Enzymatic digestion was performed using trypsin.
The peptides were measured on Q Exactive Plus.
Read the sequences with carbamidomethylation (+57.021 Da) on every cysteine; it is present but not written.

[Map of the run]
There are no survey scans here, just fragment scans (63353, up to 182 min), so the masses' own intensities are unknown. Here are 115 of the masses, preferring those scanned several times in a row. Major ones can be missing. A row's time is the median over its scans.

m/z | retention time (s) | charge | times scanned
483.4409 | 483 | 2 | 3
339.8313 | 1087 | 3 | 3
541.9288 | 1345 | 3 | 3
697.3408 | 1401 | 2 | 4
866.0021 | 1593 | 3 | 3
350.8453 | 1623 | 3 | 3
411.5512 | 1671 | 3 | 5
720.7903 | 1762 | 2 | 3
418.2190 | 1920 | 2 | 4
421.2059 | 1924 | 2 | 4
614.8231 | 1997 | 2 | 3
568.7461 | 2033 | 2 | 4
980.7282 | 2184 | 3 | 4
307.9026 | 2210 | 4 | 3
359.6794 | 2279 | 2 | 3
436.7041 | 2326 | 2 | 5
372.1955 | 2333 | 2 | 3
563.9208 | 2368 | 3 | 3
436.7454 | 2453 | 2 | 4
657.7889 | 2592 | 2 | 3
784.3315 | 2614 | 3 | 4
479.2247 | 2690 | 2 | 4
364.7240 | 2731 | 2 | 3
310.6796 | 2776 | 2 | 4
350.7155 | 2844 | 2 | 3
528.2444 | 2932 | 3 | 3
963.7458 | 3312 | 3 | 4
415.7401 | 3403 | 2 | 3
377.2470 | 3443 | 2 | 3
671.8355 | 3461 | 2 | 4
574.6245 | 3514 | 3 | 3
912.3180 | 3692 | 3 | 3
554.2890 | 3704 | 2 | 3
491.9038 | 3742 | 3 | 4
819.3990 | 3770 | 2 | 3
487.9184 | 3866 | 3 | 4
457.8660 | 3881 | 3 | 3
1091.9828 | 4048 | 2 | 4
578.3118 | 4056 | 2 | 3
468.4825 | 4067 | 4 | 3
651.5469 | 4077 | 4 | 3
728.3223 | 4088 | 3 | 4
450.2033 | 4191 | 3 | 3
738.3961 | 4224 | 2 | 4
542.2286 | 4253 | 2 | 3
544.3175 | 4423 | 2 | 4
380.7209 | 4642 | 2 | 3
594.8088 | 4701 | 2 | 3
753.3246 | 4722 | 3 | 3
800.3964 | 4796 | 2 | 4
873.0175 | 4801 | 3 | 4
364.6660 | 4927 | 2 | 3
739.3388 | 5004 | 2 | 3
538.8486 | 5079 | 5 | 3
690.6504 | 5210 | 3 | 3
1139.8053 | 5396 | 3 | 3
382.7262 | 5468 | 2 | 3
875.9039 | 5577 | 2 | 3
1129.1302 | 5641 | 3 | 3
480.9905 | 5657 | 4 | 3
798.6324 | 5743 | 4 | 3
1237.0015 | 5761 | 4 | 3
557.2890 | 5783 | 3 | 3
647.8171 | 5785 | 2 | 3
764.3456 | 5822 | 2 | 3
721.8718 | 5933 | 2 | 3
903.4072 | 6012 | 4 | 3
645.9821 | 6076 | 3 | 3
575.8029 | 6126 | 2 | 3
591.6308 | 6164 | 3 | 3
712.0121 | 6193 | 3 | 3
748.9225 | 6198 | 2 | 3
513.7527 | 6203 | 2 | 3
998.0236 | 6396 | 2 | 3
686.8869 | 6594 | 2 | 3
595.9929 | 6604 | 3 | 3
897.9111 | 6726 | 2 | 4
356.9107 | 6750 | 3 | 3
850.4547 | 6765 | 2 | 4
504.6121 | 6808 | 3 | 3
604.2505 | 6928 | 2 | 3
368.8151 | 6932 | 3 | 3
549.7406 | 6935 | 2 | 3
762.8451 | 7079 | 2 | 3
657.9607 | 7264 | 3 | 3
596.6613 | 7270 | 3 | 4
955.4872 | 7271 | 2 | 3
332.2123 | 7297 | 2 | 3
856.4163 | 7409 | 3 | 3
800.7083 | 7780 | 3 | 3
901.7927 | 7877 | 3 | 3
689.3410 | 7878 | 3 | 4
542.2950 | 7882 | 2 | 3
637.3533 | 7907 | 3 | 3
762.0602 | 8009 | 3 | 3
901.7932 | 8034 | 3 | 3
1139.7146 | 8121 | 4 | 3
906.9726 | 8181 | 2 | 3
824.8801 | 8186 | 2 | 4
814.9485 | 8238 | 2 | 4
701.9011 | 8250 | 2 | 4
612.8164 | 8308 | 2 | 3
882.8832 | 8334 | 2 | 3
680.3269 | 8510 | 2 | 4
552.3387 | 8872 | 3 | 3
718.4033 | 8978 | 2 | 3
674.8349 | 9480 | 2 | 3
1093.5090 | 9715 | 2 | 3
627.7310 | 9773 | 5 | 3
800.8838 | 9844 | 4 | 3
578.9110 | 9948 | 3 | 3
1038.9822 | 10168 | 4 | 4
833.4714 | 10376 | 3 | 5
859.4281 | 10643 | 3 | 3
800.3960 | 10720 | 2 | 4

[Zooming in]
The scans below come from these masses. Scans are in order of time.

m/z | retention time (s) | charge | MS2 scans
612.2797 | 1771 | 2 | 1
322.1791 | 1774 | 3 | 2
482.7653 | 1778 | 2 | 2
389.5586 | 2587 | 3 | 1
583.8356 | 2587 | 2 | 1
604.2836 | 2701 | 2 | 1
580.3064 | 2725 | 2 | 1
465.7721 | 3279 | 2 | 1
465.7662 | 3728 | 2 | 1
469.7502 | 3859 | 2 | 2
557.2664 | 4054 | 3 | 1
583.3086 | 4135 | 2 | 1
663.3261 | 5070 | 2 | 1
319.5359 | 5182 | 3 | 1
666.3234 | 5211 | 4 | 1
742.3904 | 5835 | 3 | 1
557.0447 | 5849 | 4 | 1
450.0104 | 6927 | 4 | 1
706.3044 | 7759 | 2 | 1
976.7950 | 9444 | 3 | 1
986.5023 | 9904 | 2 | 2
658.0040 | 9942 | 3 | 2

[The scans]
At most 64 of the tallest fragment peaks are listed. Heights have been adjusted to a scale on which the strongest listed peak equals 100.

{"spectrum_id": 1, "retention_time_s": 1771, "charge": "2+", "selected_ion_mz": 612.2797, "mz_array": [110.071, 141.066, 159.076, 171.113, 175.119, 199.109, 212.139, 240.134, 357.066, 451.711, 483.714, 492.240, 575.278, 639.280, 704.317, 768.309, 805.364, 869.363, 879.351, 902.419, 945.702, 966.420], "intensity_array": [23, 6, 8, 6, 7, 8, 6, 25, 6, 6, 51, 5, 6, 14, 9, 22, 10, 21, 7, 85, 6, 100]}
Proposed sequence: GTVPTEM[Oxidation]STER
Match probability: 99%
Fragment ions: y8 966.420, y8-CH4SO 902.419, y8^2 483.714, b3-H2O 240.134, y6 768.309, y7 869.363, y5 639.280, y7-CH4SO 805.364, y6-CH4SO 704.317, int. PT 199.109, b2 159.076, y1 175.119, int. PT-CO 171.113, b2-H2O 141.066, y5-CH4SO 575.278, y4 492.240

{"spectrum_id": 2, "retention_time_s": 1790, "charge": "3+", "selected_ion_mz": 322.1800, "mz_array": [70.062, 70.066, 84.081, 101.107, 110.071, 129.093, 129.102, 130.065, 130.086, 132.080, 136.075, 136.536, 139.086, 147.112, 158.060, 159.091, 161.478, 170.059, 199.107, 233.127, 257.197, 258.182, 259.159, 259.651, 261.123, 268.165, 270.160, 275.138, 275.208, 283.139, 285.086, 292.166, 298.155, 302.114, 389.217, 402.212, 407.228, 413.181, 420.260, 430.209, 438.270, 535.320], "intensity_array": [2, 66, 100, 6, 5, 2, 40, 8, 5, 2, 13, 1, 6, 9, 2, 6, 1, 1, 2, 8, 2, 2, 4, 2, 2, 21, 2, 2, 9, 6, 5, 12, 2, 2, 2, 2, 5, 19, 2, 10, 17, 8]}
Proposed sequence: KWDPYKK
Match probability: 99%
Fragment ions: K-NH3 immonium 84.081, P immonium 70.066, y1-H2O 129.102, y4^2 268.165, b3-NH3 413.181, y3 438.270, Y immonium 136.075, int. YK 292.166, b3 430.209, y1 147.112, y2 275.208, y4 535.320, int. PY-CO 233.127, W immonium 159.091, a1 101.107, y1-NH3 130.086, int. PY 261.123, y4-NH3^2 259.651, y3-H2O 420.260, int. WD 302.114, b2-NH3 298.155, y2-H2O 257.197, int. PYK 389.217, a3 402.212, y2-NH3 258.182

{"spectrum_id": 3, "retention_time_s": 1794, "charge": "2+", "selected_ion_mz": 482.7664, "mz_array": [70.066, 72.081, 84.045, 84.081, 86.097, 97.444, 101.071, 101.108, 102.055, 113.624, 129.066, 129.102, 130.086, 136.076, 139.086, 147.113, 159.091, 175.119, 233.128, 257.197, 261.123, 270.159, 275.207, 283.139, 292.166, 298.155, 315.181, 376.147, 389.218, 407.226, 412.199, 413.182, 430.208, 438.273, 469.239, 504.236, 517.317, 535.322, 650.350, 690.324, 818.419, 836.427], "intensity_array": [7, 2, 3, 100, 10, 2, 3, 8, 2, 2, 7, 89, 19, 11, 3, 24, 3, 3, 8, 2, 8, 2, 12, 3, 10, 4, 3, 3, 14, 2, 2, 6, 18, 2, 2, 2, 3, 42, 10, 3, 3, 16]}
Same neutral mass as scan 2, in a different charge state and at about the same time. Shared peaks include scan 2's b3, y1, y2, y3 and y4.
Proposed sequence: KWDPYKK
Match probability: 99%
Fragment ions: K-NH3 immonium 84.081, y1-H2O 129.102, y4 535.322, y1 147.113, y1-NH3 130.086, b3 430.208, y6 836.427, int. PYK 389.218, y2 275.207, Y immonium 136.076, int. YK 292.166, y5 650.350, int. PY 261.123, int. PY-CO 233.128, a1 101.108, P immonium 70.066, b3-NH3 413.182, b2-NH3 298.155, b5 690.324, b6 818.419, W immonium 159.091, b2 315.181, int. DPY 376.147, b3-H2O 412.199, y3 438.273, y2-H2O 257.197

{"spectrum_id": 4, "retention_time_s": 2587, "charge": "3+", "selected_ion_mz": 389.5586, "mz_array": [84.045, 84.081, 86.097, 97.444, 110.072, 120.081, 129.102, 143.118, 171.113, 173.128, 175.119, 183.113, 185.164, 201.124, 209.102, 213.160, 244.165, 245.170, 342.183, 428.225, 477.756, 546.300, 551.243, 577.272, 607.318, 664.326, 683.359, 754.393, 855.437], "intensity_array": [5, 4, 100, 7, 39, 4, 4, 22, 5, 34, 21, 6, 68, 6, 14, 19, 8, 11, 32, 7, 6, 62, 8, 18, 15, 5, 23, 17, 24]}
Proposed sequence: VLVTAHGNSLR
Match probability: 99%
Fragment ions: L/I immonium 86.097, a2 185.164, y5 546.300, H immonium 110.072, int. VT-CO 173.128, y6^2 342.183, y8 855.437, y6 683.359, y1 175.119, b2 213.160, y7 754.393, int. AH 209.102, y8^2 428.225, int. VT 201.124, int. VT-H2O 183.113, y9^2 477.756

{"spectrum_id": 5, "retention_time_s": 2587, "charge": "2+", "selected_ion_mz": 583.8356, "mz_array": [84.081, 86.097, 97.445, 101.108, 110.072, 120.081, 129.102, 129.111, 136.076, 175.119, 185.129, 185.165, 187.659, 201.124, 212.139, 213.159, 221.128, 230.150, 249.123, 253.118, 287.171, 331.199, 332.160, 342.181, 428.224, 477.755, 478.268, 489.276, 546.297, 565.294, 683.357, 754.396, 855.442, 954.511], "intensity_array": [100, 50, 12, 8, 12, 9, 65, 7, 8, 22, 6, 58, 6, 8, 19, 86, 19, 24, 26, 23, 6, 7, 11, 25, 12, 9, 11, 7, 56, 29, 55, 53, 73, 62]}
Same neutral mass as scan 4, at another charge and at about the same time. Recurring here: that scan's y1, y5, y6, y6^2, y7, y8, y8^2 and y9^2.
Proposed sequence: VLVTAHGNSLR
Match probability: 99%
Fragment ions: b2 213.159, y8 855.442, y9 954.511, a2 185.165, y5 546.297, y6 683.357, y7 754.396, L/I immonium 86.097, y6^2 342.181, y1 175.119, H immonium 110.072, y8^2 428.224, y9^2 477.755, int. VT 201.124, y4 489.276

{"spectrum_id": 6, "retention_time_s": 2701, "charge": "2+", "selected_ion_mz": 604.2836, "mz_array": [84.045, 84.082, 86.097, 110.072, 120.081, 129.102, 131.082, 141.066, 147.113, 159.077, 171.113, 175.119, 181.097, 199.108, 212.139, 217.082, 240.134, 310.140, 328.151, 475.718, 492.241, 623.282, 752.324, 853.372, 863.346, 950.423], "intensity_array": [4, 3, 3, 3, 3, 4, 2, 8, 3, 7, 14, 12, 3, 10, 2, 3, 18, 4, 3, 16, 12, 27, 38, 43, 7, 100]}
Compared with scan 1, this peptide measures about 15.99 Da lighter. The peaks in common include scan 1's b2, y1 and y4. Moved by the same mass, divided by the ion's charge: that scan's y5 to 623.282, y6 to 752.324, y7 to 853.372, y8 to 950.423, y8^2 to 475.718.
Proposed sequence: GTVPTEMSTER
Match probability: 99%
Fragment ions: y8 950.423, y7 853.372, y6 752.324, y5 623.282, b3-H2O 240.134, y8^2 475.718, int. PT-CO 171.113, y1 175.119, y4 492.241, int. PT 199.108, b2-H2O 141.066, b2 159.077, int. PTE-H2O 310.140, E-H2O immonium 84.045, int. PT-H2O 181.097, int. PTE 328.151, a2 131.082

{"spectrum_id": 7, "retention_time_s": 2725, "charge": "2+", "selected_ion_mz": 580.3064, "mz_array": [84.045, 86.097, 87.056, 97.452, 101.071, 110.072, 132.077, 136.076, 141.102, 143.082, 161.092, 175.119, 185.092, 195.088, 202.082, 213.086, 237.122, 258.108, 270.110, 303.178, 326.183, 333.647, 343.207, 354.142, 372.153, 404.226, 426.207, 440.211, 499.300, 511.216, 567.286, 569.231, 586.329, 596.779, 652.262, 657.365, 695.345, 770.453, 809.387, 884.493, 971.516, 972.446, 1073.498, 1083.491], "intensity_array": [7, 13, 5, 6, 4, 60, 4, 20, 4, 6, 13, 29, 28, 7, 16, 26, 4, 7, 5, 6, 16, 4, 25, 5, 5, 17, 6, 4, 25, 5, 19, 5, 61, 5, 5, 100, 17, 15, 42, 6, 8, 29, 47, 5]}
Proposed sequence: STSNLASGVPAR
Match probability: 99%
Fragment ions: y7 657.365, y6 586.329, y1 175.119, y3 343.207, y5 499.300, y3-NH3 326.183, int. SN 202.082, y8 770.453, a2 161.092, L/I immonium 86.097, y10 971.516, b3-H2O 258.108, y9 884.493, b4-H2O 372.153, N immonium 87.056

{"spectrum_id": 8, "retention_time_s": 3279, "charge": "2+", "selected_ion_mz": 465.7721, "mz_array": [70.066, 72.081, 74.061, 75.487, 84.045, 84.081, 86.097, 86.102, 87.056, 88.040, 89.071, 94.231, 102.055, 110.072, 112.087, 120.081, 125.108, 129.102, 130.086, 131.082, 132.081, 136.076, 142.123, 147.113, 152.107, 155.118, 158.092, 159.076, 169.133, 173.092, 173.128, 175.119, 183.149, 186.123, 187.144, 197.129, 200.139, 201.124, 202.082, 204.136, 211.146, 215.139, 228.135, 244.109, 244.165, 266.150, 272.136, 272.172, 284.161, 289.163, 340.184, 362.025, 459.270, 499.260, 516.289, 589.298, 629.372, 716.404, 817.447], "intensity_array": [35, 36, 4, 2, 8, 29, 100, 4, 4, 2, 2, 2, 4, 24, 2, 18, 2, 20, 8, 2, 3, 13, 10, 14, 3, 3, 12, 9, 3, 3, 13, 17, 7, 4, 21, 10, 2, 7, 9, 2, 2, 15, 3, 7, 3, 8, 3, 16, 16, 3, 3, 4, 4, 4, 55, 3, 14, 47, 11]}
Proposed sequence: LTSIGGINR
Match probability: 99%
Fragment ions: L/I immonium 86.097, y5 516.289, y7 716.404, a2 187.144, y1 175.119, b3-H2O 284.161, b2 215.139, y6 629.372, int. SI-CO 173.128, y1-NH3 158.092, y8 817.447, b2-H2O 197.129, int. SI 201.124, N immonium 87.056, T immonium 74.061, y4 459.270, y5-NH3 499.260, y2 289.163, y2-NH3 272.136, int. IN 228.135, int. IN-CO 200.139, R-NH3 immonium 112.087

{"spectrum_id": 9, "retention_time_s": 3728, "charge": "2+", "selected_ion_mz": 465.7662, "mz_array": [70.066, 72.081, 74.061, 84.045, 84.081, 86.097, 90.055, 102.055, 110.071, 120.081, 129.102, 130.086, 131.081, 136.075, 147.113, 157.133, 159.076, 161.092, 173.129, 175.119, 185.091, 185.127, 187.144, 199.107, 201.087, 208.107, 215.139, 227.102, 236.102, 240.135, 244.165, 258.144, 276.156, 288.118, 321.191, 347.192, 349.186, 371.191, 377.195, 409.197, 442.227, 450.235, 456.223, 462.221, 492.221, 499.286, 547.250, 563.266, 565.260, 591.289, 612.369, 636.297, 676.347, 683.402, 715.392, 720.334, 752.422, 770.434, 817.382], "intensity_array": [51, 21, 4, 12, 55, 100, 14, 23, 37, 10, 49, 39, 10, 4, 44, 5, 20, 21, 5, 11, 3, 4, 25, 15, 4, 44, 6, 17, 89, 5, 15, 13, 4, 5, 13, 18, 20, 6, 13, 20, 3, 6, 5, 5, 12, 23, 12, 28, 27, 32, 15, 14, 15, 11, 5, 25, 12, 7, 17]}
Proposed sequence: KIADALASAA
Match probability: 80%
Fragment ions: L/I immonium 86.097, K-NH3 immonium 84.081, b5 499.286, y2 161.092, b6 612.369, y1 90.055, b8-H2O 752.422, b7 683.402, b8 770.434

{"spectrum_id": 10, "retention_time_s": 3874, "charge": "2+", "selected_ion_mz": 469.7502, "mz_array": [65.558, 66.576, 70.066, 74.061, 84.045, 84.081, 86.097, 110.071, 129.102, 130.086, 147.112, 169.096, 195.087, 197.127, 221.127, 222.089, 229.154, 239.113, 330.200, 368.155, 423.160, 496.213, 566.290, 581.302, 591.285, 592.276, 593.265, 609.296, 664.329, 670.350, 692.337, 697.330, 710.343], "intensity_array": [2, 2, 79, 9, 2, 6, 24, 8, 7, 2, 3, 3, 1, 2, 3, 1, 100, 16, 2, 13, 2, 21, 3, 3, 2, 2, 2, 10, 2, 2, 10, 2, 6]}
Proposed sequence: THEQLTPL
Match probability: 98%
Fragment ions: y2 229.154, P immonium 70.066, L/I immonium 86.097, b4 496.213, b2 239.113, b3 368.155, b6-H2O 692.337, b5 609.296, a1 74.061, H immonium 110.071, b6 710.343, a5 581.302, b5-H2O 591.285, y3 330.200, b5-NH3 592.276, E-H2O immonium 84.045

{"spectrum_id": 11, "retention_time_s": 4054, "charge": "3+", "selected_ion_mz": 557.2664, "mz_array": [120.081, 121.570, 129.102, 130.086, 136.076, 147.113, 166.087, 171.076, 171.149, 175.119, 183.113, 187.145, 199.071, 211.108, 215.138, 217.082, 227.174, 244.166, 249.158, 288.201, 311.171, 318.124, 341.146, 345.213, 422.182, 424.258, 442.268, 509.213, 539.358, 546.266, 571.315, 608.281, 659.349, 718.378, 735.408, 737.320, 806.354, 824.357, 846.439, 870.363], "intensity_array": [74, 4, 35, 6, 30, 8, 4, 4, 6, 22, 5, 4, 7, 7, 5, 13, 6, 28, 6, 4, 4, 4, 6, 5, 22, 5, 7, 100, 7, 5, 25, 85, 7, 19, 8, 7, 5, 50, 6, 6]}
Proposed sequence: KALEEFQSEVSSCR
Match probability: 99%
Fragment ions: y4 509.213, y5 608.281, F immonium 120.081, y7 824.357, b5 571.315, y1 175.119, y3 422.182, b6 718.378, int. SE 217.082, b4 442.268, y6 737.320, int. SE-H2O 199.071, b7 846.439, b4-H2O 424.258, y7-H2O 806.354, b2-NH3 183.113, y2-NH3 318.124

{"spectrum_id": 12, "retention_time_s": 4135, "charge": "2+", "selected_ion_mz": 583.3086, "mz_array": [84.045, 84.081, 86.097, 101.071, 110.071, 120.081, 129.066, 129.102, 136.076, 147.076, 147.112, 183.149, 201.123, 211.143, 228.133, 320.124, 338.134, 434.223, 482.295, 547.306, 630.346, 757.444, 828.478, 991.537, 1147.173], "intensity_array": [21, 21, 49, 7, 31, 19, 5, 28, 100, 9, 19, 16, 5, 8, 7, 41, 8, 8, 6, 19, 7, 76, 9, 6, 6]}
Proposed sequence: SSYAPIISAEK
Match probability: 99%
Fragment ions: Y immonium 136.076, y7 757.444, L/I immonium 86.097, b3-H2O 320.124, y1-H2O 129.102, E-H2O immonium 84.045, K-NH3 immonium 84.081, y5 547.306, y1 147.112, int. PI-CO 183.149, y8 828.478, a2 147.076, b3 338.134, y4 434.223, int. PI 211.143, y9 991.537, int. PIISA 482.295, int. IS 201.123

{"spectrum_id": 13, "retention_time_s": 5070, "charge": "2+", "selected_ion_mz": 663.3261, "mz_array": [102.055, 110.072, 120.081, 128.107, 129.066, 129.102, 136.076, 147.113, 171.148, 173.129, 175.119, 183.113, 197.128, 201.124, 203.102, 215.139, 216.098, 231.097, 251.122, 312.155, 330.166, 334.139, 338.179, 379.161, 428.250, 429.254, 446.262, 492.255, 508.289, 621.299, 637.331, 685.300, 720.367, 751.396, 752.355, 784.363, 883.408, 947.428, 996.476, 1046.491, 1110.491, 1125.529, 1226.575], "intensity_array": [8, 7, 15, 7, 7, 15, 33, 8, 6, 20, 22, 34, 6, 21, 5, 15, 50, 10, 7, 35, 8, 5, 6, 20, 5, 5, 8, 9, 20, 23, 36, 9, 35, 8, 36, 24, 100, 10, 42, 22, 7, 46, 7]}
Proposed sequence: VTEIMDEAVYR
Match probability: 99%
Fragment ions: y7 883.408, y9 1125.529, y8 996.476, y6 752.355, y5 637.331, b3-H2O 312.155, b2-H2O 183.113, Y immonium 136.076, y1 175.119, b2 201.124, y4 508.289, a2 173.129, int. TE 231.097, b3 330.166, E immonium 102.055, y10 1226.575, y2 338.179, int. TE-CO 203.102

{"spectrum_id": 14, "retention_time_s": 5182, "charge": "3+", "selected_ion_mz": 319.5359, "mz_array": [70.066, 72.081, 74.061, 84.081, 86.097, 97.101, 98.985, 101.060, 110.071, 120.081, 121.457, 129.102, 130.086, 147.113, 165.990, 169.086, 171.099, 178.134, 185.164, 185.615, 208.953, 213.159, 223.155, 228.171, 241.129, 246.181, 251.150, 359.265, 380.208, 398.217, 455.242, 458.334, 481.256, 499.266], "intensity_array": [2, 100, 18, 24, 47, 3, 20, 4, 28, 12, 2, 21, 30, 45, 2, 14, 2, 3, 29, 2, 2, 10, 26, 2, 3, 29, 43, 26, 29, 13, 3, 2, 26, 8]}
Proposed sequence: HLFTVLVK
Match probability: 99%
Fragment ions: V immonium 72.081, L/I immonium 86.097, y1 147.113, b2 251.150, y1-NH3 130.086, b3-H2O 380.208, int. VL-CO 185.164, y2 246.181, H immonium 110.071, y3 359.265, a2 223.155, b4-H2O 481.256, K-NH3 immonium 84.081, y1-H2O 129.102, y1^2 74.061, b3 398.217, F immonium 120.081, int. VL 213.159, b4 499.266, b4-H2O^2 241.129, y4 458.334, y2-H2O 228.171

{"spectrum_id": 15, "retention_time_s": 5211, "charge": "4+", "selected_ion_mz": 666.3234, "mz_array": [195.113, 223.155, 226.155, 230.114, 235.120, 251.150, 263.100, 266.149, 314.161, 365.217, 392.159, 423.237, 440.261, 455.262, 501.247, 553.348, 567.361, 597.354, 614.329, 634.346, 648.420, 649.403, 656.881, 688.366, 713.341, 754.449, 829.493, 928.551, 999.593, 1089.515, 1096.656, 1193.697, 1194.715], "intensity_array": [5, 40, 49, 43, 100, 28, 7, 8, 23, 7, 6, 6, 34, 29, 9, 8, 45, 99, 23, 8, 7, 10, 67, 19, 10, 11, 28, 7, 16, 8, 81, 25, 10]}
Proposed sequence: HISYLFDNYKHESAIEEEPKPN with an M+2 precursor
Match probability: 90%
Fragment ions: y2 230.114, a2 223.155, y4 455.262, b2 251.150, b5 614.329, y6 713.341, b4 501.247

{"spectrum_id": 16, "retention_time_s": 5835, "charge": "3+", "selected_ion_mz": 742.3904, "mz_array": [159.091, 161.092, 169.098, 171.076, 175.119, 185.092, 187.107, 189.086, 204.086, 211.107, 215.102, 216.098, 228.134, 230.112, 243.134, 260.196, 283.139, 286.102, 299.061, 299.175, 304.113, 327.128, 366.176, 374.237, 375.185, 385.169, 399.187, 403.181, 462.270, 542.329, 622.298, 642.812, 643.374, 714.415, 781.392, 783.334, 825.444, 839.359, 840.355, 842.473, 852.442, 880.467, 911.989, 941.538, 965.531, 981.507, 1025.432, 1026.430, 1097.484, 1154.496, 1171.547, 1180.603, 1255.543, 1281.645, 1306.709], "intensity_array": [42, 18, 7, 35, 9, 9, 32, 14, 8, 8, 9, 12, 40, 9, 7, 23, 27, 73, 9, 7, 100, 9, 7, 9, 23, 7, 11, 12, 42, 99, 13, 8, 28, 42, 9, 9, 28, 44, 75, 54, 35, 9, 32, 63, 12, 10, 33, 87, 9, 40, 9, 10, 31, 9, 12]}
Proposed sequence: STDVTTWKDHLVQATPANLK
Match probability: 99%
Fragment ions: b3 304.113, y5 542.329, b3-H2O 286.102, y9 941.538, y8 842.473, y9-H2O^2 462.270, y7 714.415, W immonium 159.091, b10-NH3 1154.496, int. VQ 228.134, b2-H2O 171.076, y16^2 911.989, int. DV-CO 187.107, y6 643.374, y8-NH3 825.444, int. PAN 283.139, a4 375.185, y2 260.196, a2 161.092, b2 189.086, y12 1306.709, b4 403.181, y3 374.237, int. DV 215.102, b11^2 642.812, b4-H2O 385.169, int. PA 169.098, int. DHL 366.176

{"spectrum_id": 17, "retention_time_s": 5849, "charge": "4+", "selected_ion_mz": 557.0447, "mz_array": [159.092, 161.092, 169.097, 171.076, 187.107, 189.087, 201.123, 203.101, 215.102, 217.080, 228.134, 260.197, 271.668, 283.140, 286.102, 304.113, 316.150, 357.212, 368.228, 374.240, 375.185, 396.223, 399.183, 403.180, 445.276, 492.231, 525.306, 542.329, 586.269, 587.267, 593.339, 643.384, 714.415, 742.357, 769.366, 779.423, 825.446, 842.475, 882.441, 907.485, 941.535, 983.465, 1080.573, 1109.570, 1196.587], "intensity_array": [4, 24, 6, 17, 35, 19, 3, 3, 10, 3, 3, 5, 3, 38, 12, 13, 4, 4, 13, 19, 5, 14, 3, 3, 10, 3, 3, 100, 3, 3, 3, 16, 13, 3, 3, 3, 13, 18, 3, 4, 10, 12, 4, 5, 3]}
The same neutral mass as scan 16, at another charge and at about the same time. Recurring here: that scan's b4, y2, y3, y5, y6, y7, y8 and y9.
Proposed sequence: STDVTTWKDHLVQATPANLK
Match probability: 99%
Fragment ions: y5 542.329, int. PAN 283.140, int. DV-CO 187.107, a2 161.092, b2 189.087, y3 374.240, y8 842.475, b2-H2O 171.076, y6 643.384, int. PANL 396.223, y7 714.415, y8-NH3 825.446, b3 304.113, b3-H2O 286.102, int. DV 215.102, y4 445.276, y9 941.535, int. PA 169.097, y2 260.197, a4 375.185, W immonium 159.092, int. TDV 316.150, y3-NH3 357.212, int. VT 201.123, int. TT 203.101, y5^2 271.668, b4 403.180, b16-NH3^2 882.441, int. TD 217.080, b6-H2O 587.267, int. VQ 228.134, y5-NH3 525.306, b10^2 586.269

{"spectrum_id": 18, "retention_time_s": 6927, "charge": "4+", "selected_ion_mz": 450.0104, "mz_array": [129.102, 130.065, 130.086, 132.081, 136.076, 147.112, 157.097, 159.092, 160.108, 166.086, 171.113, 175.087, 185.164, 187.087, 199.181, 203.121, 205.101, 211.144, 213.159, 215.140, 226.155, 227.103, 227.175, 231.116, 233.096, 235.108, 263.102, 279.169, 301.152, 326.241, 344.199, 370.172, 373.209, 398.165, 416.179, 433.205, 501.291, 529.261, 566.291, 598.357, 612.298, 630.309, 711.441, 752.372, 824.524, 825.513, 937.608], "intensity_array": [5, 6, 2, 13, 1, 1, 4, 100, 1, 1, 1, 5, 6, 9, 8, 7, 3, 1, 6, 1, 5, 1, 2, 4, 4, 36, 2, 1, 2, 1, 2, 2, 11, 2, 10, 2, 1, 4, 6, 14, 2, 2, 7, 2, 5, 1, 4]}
Proposed sequence: KGDDITMVLILPKPEK
Match probability: 99%
Fragment ions: y5 598.357, y3 373.209, b4 416.179, y6 711.441, y7 824.524, y1-H2O 129.102, y8 937.608, b5 529.261, b3 301.152, b6-H2O 612.298, int. MVL 344.199, b4-H2O 398.165, y1-NH3 130.086, b6 630.309, y1 147.112, int. VLI 326.241

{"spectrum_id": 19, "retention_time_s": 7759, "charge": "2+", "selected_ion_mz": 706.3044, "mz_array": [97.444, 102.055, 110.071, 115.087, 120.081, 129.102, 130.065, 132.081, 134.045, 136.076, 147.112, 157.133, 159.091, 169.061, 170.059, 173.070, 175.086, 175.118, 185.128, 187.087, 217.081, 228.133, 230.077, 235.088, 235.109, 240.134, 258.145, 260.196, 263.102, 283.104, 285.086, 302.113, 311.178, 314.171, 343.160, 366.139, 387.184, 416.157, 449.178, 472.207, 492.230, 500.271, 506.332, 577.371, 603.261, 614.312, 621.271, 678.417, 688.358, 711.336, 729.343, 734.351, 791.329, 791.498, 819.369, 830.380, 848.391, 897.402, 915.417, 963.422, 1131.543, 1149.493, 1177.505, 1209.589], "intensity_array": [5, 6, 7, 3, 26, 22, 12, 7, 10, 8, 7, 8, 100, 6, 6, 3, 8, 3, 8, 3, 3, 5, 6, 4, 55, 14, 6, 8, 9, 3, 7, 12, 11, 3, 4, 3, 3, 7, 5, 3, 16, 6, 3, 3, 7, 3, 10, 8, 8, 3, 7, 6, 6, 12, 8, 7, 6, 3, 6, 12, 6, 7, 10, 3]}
Proposed sequence: DFWDNLEKETD
Match probability: 99%
Fragment ions: W immonium 159.091, a2 235.109, F immonium 120.081, y4 492.230, int. EK-H2O 240.134, y8 963.422, int. WD 302.113, y5 621.271, y1 134.045, b9 1177.505, b2 263.102, y9 1149.493, y5-H2O 603.261, y7-H2O 830.380, y7 848.391, y6 734.351, b6 791.329, int. EK 258.145, int. DN 230.077, E immonium 102.055, int. LEKE 500.271, int. NL 228.133, b3 449.178, y2 235.088, int. DNL 343.160, int. EKE 387.184, y2-H2O 217.081

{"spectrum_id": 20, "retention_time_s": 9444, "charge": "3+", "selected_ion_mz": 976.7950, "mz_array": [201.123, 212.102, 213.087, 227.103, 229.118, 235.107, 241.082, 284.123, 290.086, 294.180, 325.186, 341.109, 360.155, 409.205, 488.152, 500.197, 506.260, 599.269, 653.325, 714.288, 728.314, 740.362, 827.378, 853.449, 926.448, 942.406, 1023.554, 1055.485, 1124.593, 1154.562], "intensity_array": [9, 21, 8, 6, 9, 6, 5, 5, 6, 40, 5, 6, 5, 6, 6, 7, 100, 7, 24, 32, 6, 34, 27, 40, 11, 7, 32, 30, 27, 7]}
Proposed sequence: IDPEGSEVDIVEENDYTGIISFPDFK
Match probability: 99%
Fragment ions: y4 506.260, y2 294.180, y7 853.449, y6 740.362, y9 1023.554, b10 1055.485, b8 827.378, y10 1124.593, y5 653.325, b2 229.118, a2 201.123, int. DP 213.087, b9 942.406, int. PEGSE 500.197, b6 599.269, b11 1154.562, int. SF 235.107, int. PE 227.103, y3 409.205, b7 728.314, int. FPD 360.155, int. PEG 284.123

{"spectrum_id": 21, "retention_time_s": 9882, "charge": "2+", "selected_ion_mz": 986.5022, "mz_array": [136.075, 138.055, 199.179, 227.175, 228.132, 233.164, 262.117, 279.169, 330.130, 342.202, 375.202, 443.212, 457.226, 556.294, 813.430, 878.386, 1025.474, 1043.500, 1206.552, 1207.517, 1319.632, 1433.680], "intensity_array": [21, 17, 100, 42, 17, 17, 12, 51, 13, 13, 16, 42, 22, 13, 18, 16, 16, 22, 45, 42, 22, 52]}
Proposed sequence: ILDDVKEDDYLNFILF
Match probability: 99%
Fragment ions: a2 199.179, b12 1433.680, y2 279.169, b10 1206.552, int. LDDV 443.212, b2 227.175, b4 457.226, b9 1043.500, b11 1319.632, Y immonium 136.075, b7 813.430, int. LN 228.132, int. LNF 375.202, b9-H2O 1025.474, b5 556.294, b3 342.202, int. DDV 330.130, int. NF 262.117

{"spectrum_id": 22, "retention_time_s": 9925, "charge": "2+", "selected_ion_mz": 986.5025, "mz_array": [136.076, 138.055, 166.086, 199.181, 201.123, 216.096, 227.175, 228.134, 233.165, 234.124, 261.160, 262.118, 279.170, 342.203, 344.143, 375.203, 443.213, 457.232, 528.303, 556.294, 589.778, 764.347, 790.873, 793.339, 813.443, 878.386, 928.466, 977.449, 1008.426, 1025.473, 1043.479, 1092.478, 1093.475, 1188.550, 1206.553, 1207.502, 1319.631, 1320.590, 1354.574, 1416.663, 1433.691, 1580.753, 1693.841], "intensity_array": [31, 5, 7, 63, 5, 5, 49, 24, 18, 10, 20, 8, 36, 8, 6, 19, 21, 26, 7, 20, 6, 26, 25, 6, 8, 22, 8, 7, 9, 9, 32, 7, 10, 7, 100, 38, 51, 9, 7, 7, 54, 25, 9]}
Same precursor as scan 21. Shared peaks include that scan's b4, b5, b7, b9, b10, b11, b12 and y2.
Proposed sequence: ILDDVKEDDYLNFILF
Match probability: 99%
Fragment ions: b10 1206.553, a2 199.181, b12 1433.691, b11 1319.631, b2 227.175, y2 279.170, b9 1043.479, Y immonium 136.076, b4 457.232, b13 1580.753, b13^2 790.873, int. LN 228.134, int. LDDV 443.213, y2-H2O 261.160, b5 556.294, int. LNF 375.203, int. NF-CO 234.124, b14 1693.841, b9-H2O 1025.473, b7 813.443, b3 342.203, int. NF 262.118, b8 928.466, b12-NH3 1416.663, a5 528.303, y1 166.086, b10-H2O 1188.550, int. LDD 344.143

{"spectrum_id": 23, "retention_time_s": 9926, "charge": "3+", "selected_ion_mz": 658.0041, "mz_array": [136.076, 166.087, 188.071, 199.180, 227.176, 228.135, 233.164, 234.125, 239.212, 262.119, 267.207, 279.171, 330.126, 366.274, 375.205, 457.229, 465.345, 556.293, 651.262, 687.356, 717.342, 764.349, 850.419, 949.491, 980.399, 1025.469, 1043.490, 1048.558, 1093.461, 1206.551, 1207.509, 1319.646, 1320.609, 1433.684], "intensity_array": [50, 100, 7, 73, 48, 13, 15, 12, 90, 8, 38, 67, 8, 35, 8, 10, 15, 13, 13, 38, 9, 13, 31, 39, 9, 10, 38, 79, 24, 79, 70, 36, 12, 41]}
The same neutral mass as scan 22, in a different charge state and at about the same time. Shared peaks include that scan's b4, b5, b9, b10, b11, b12, y1 and y2.
Proposed sequence: ILDDVKEDDYLNFILF
Match probability: 99%
Fragment ions: y1 166.087, b10 1206.551, a2 199.180, y2 279.171, Y immonium 136.076, b2 227.176, b12 1433.684, b9 1043.490, b11 1319.646, int. LN 228.135, b5 556.293, int. NF-CO 234.125, b9-H2O 1025.469, b4 457.229, b12^2 717.342, int. NF 262.119, int. LNF 375.205

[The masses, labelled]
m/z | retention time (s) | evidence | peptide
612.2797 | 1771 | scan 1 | GTVPTEM[Oxidation]STER
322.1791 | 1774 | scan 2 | KWDPYKK
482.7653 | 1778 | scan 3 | KWDPYKK
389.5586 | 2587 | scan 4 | VLVTAHGNSLR
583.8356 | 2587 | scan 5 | VLVTAHGNSLR
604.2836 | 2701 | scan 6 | GTVPTEMSTER
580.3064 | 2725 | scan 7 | STSNLASGVPAR
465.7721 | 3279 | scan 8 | LTSIGGINR
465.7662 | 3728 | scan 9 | KIADALASAA (uncertain)
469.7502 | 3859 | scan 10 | THEQLTPL
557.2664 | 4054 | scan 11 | KALEEFQSEVSSCR
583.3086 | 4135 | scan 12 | SSYAPIISAEK
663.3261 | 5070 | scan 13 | VTEIMDEAVYR
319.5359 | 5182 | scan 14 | HLFTVLVK
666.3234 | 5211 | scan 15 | HISYLFDNYKHESAIEEEPKPN with an M+2 precursor
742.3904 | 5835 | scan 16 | STDVTTWKDHLVQATPANLK
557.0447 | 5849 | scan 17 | STDVTTWKDHLVQATPANLK
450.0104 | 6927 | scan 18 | KGDDITMVLILPKPEK
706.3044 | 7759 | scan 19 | DFWDNLEKETD
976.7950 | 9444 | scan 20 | IDPEGSEVDIVEENDYTGIISFPDFK
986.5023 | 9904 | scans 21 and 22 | ILDDVKEDDYLNFILF
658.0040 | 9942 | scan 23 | ILDDVKEDDYLNFILF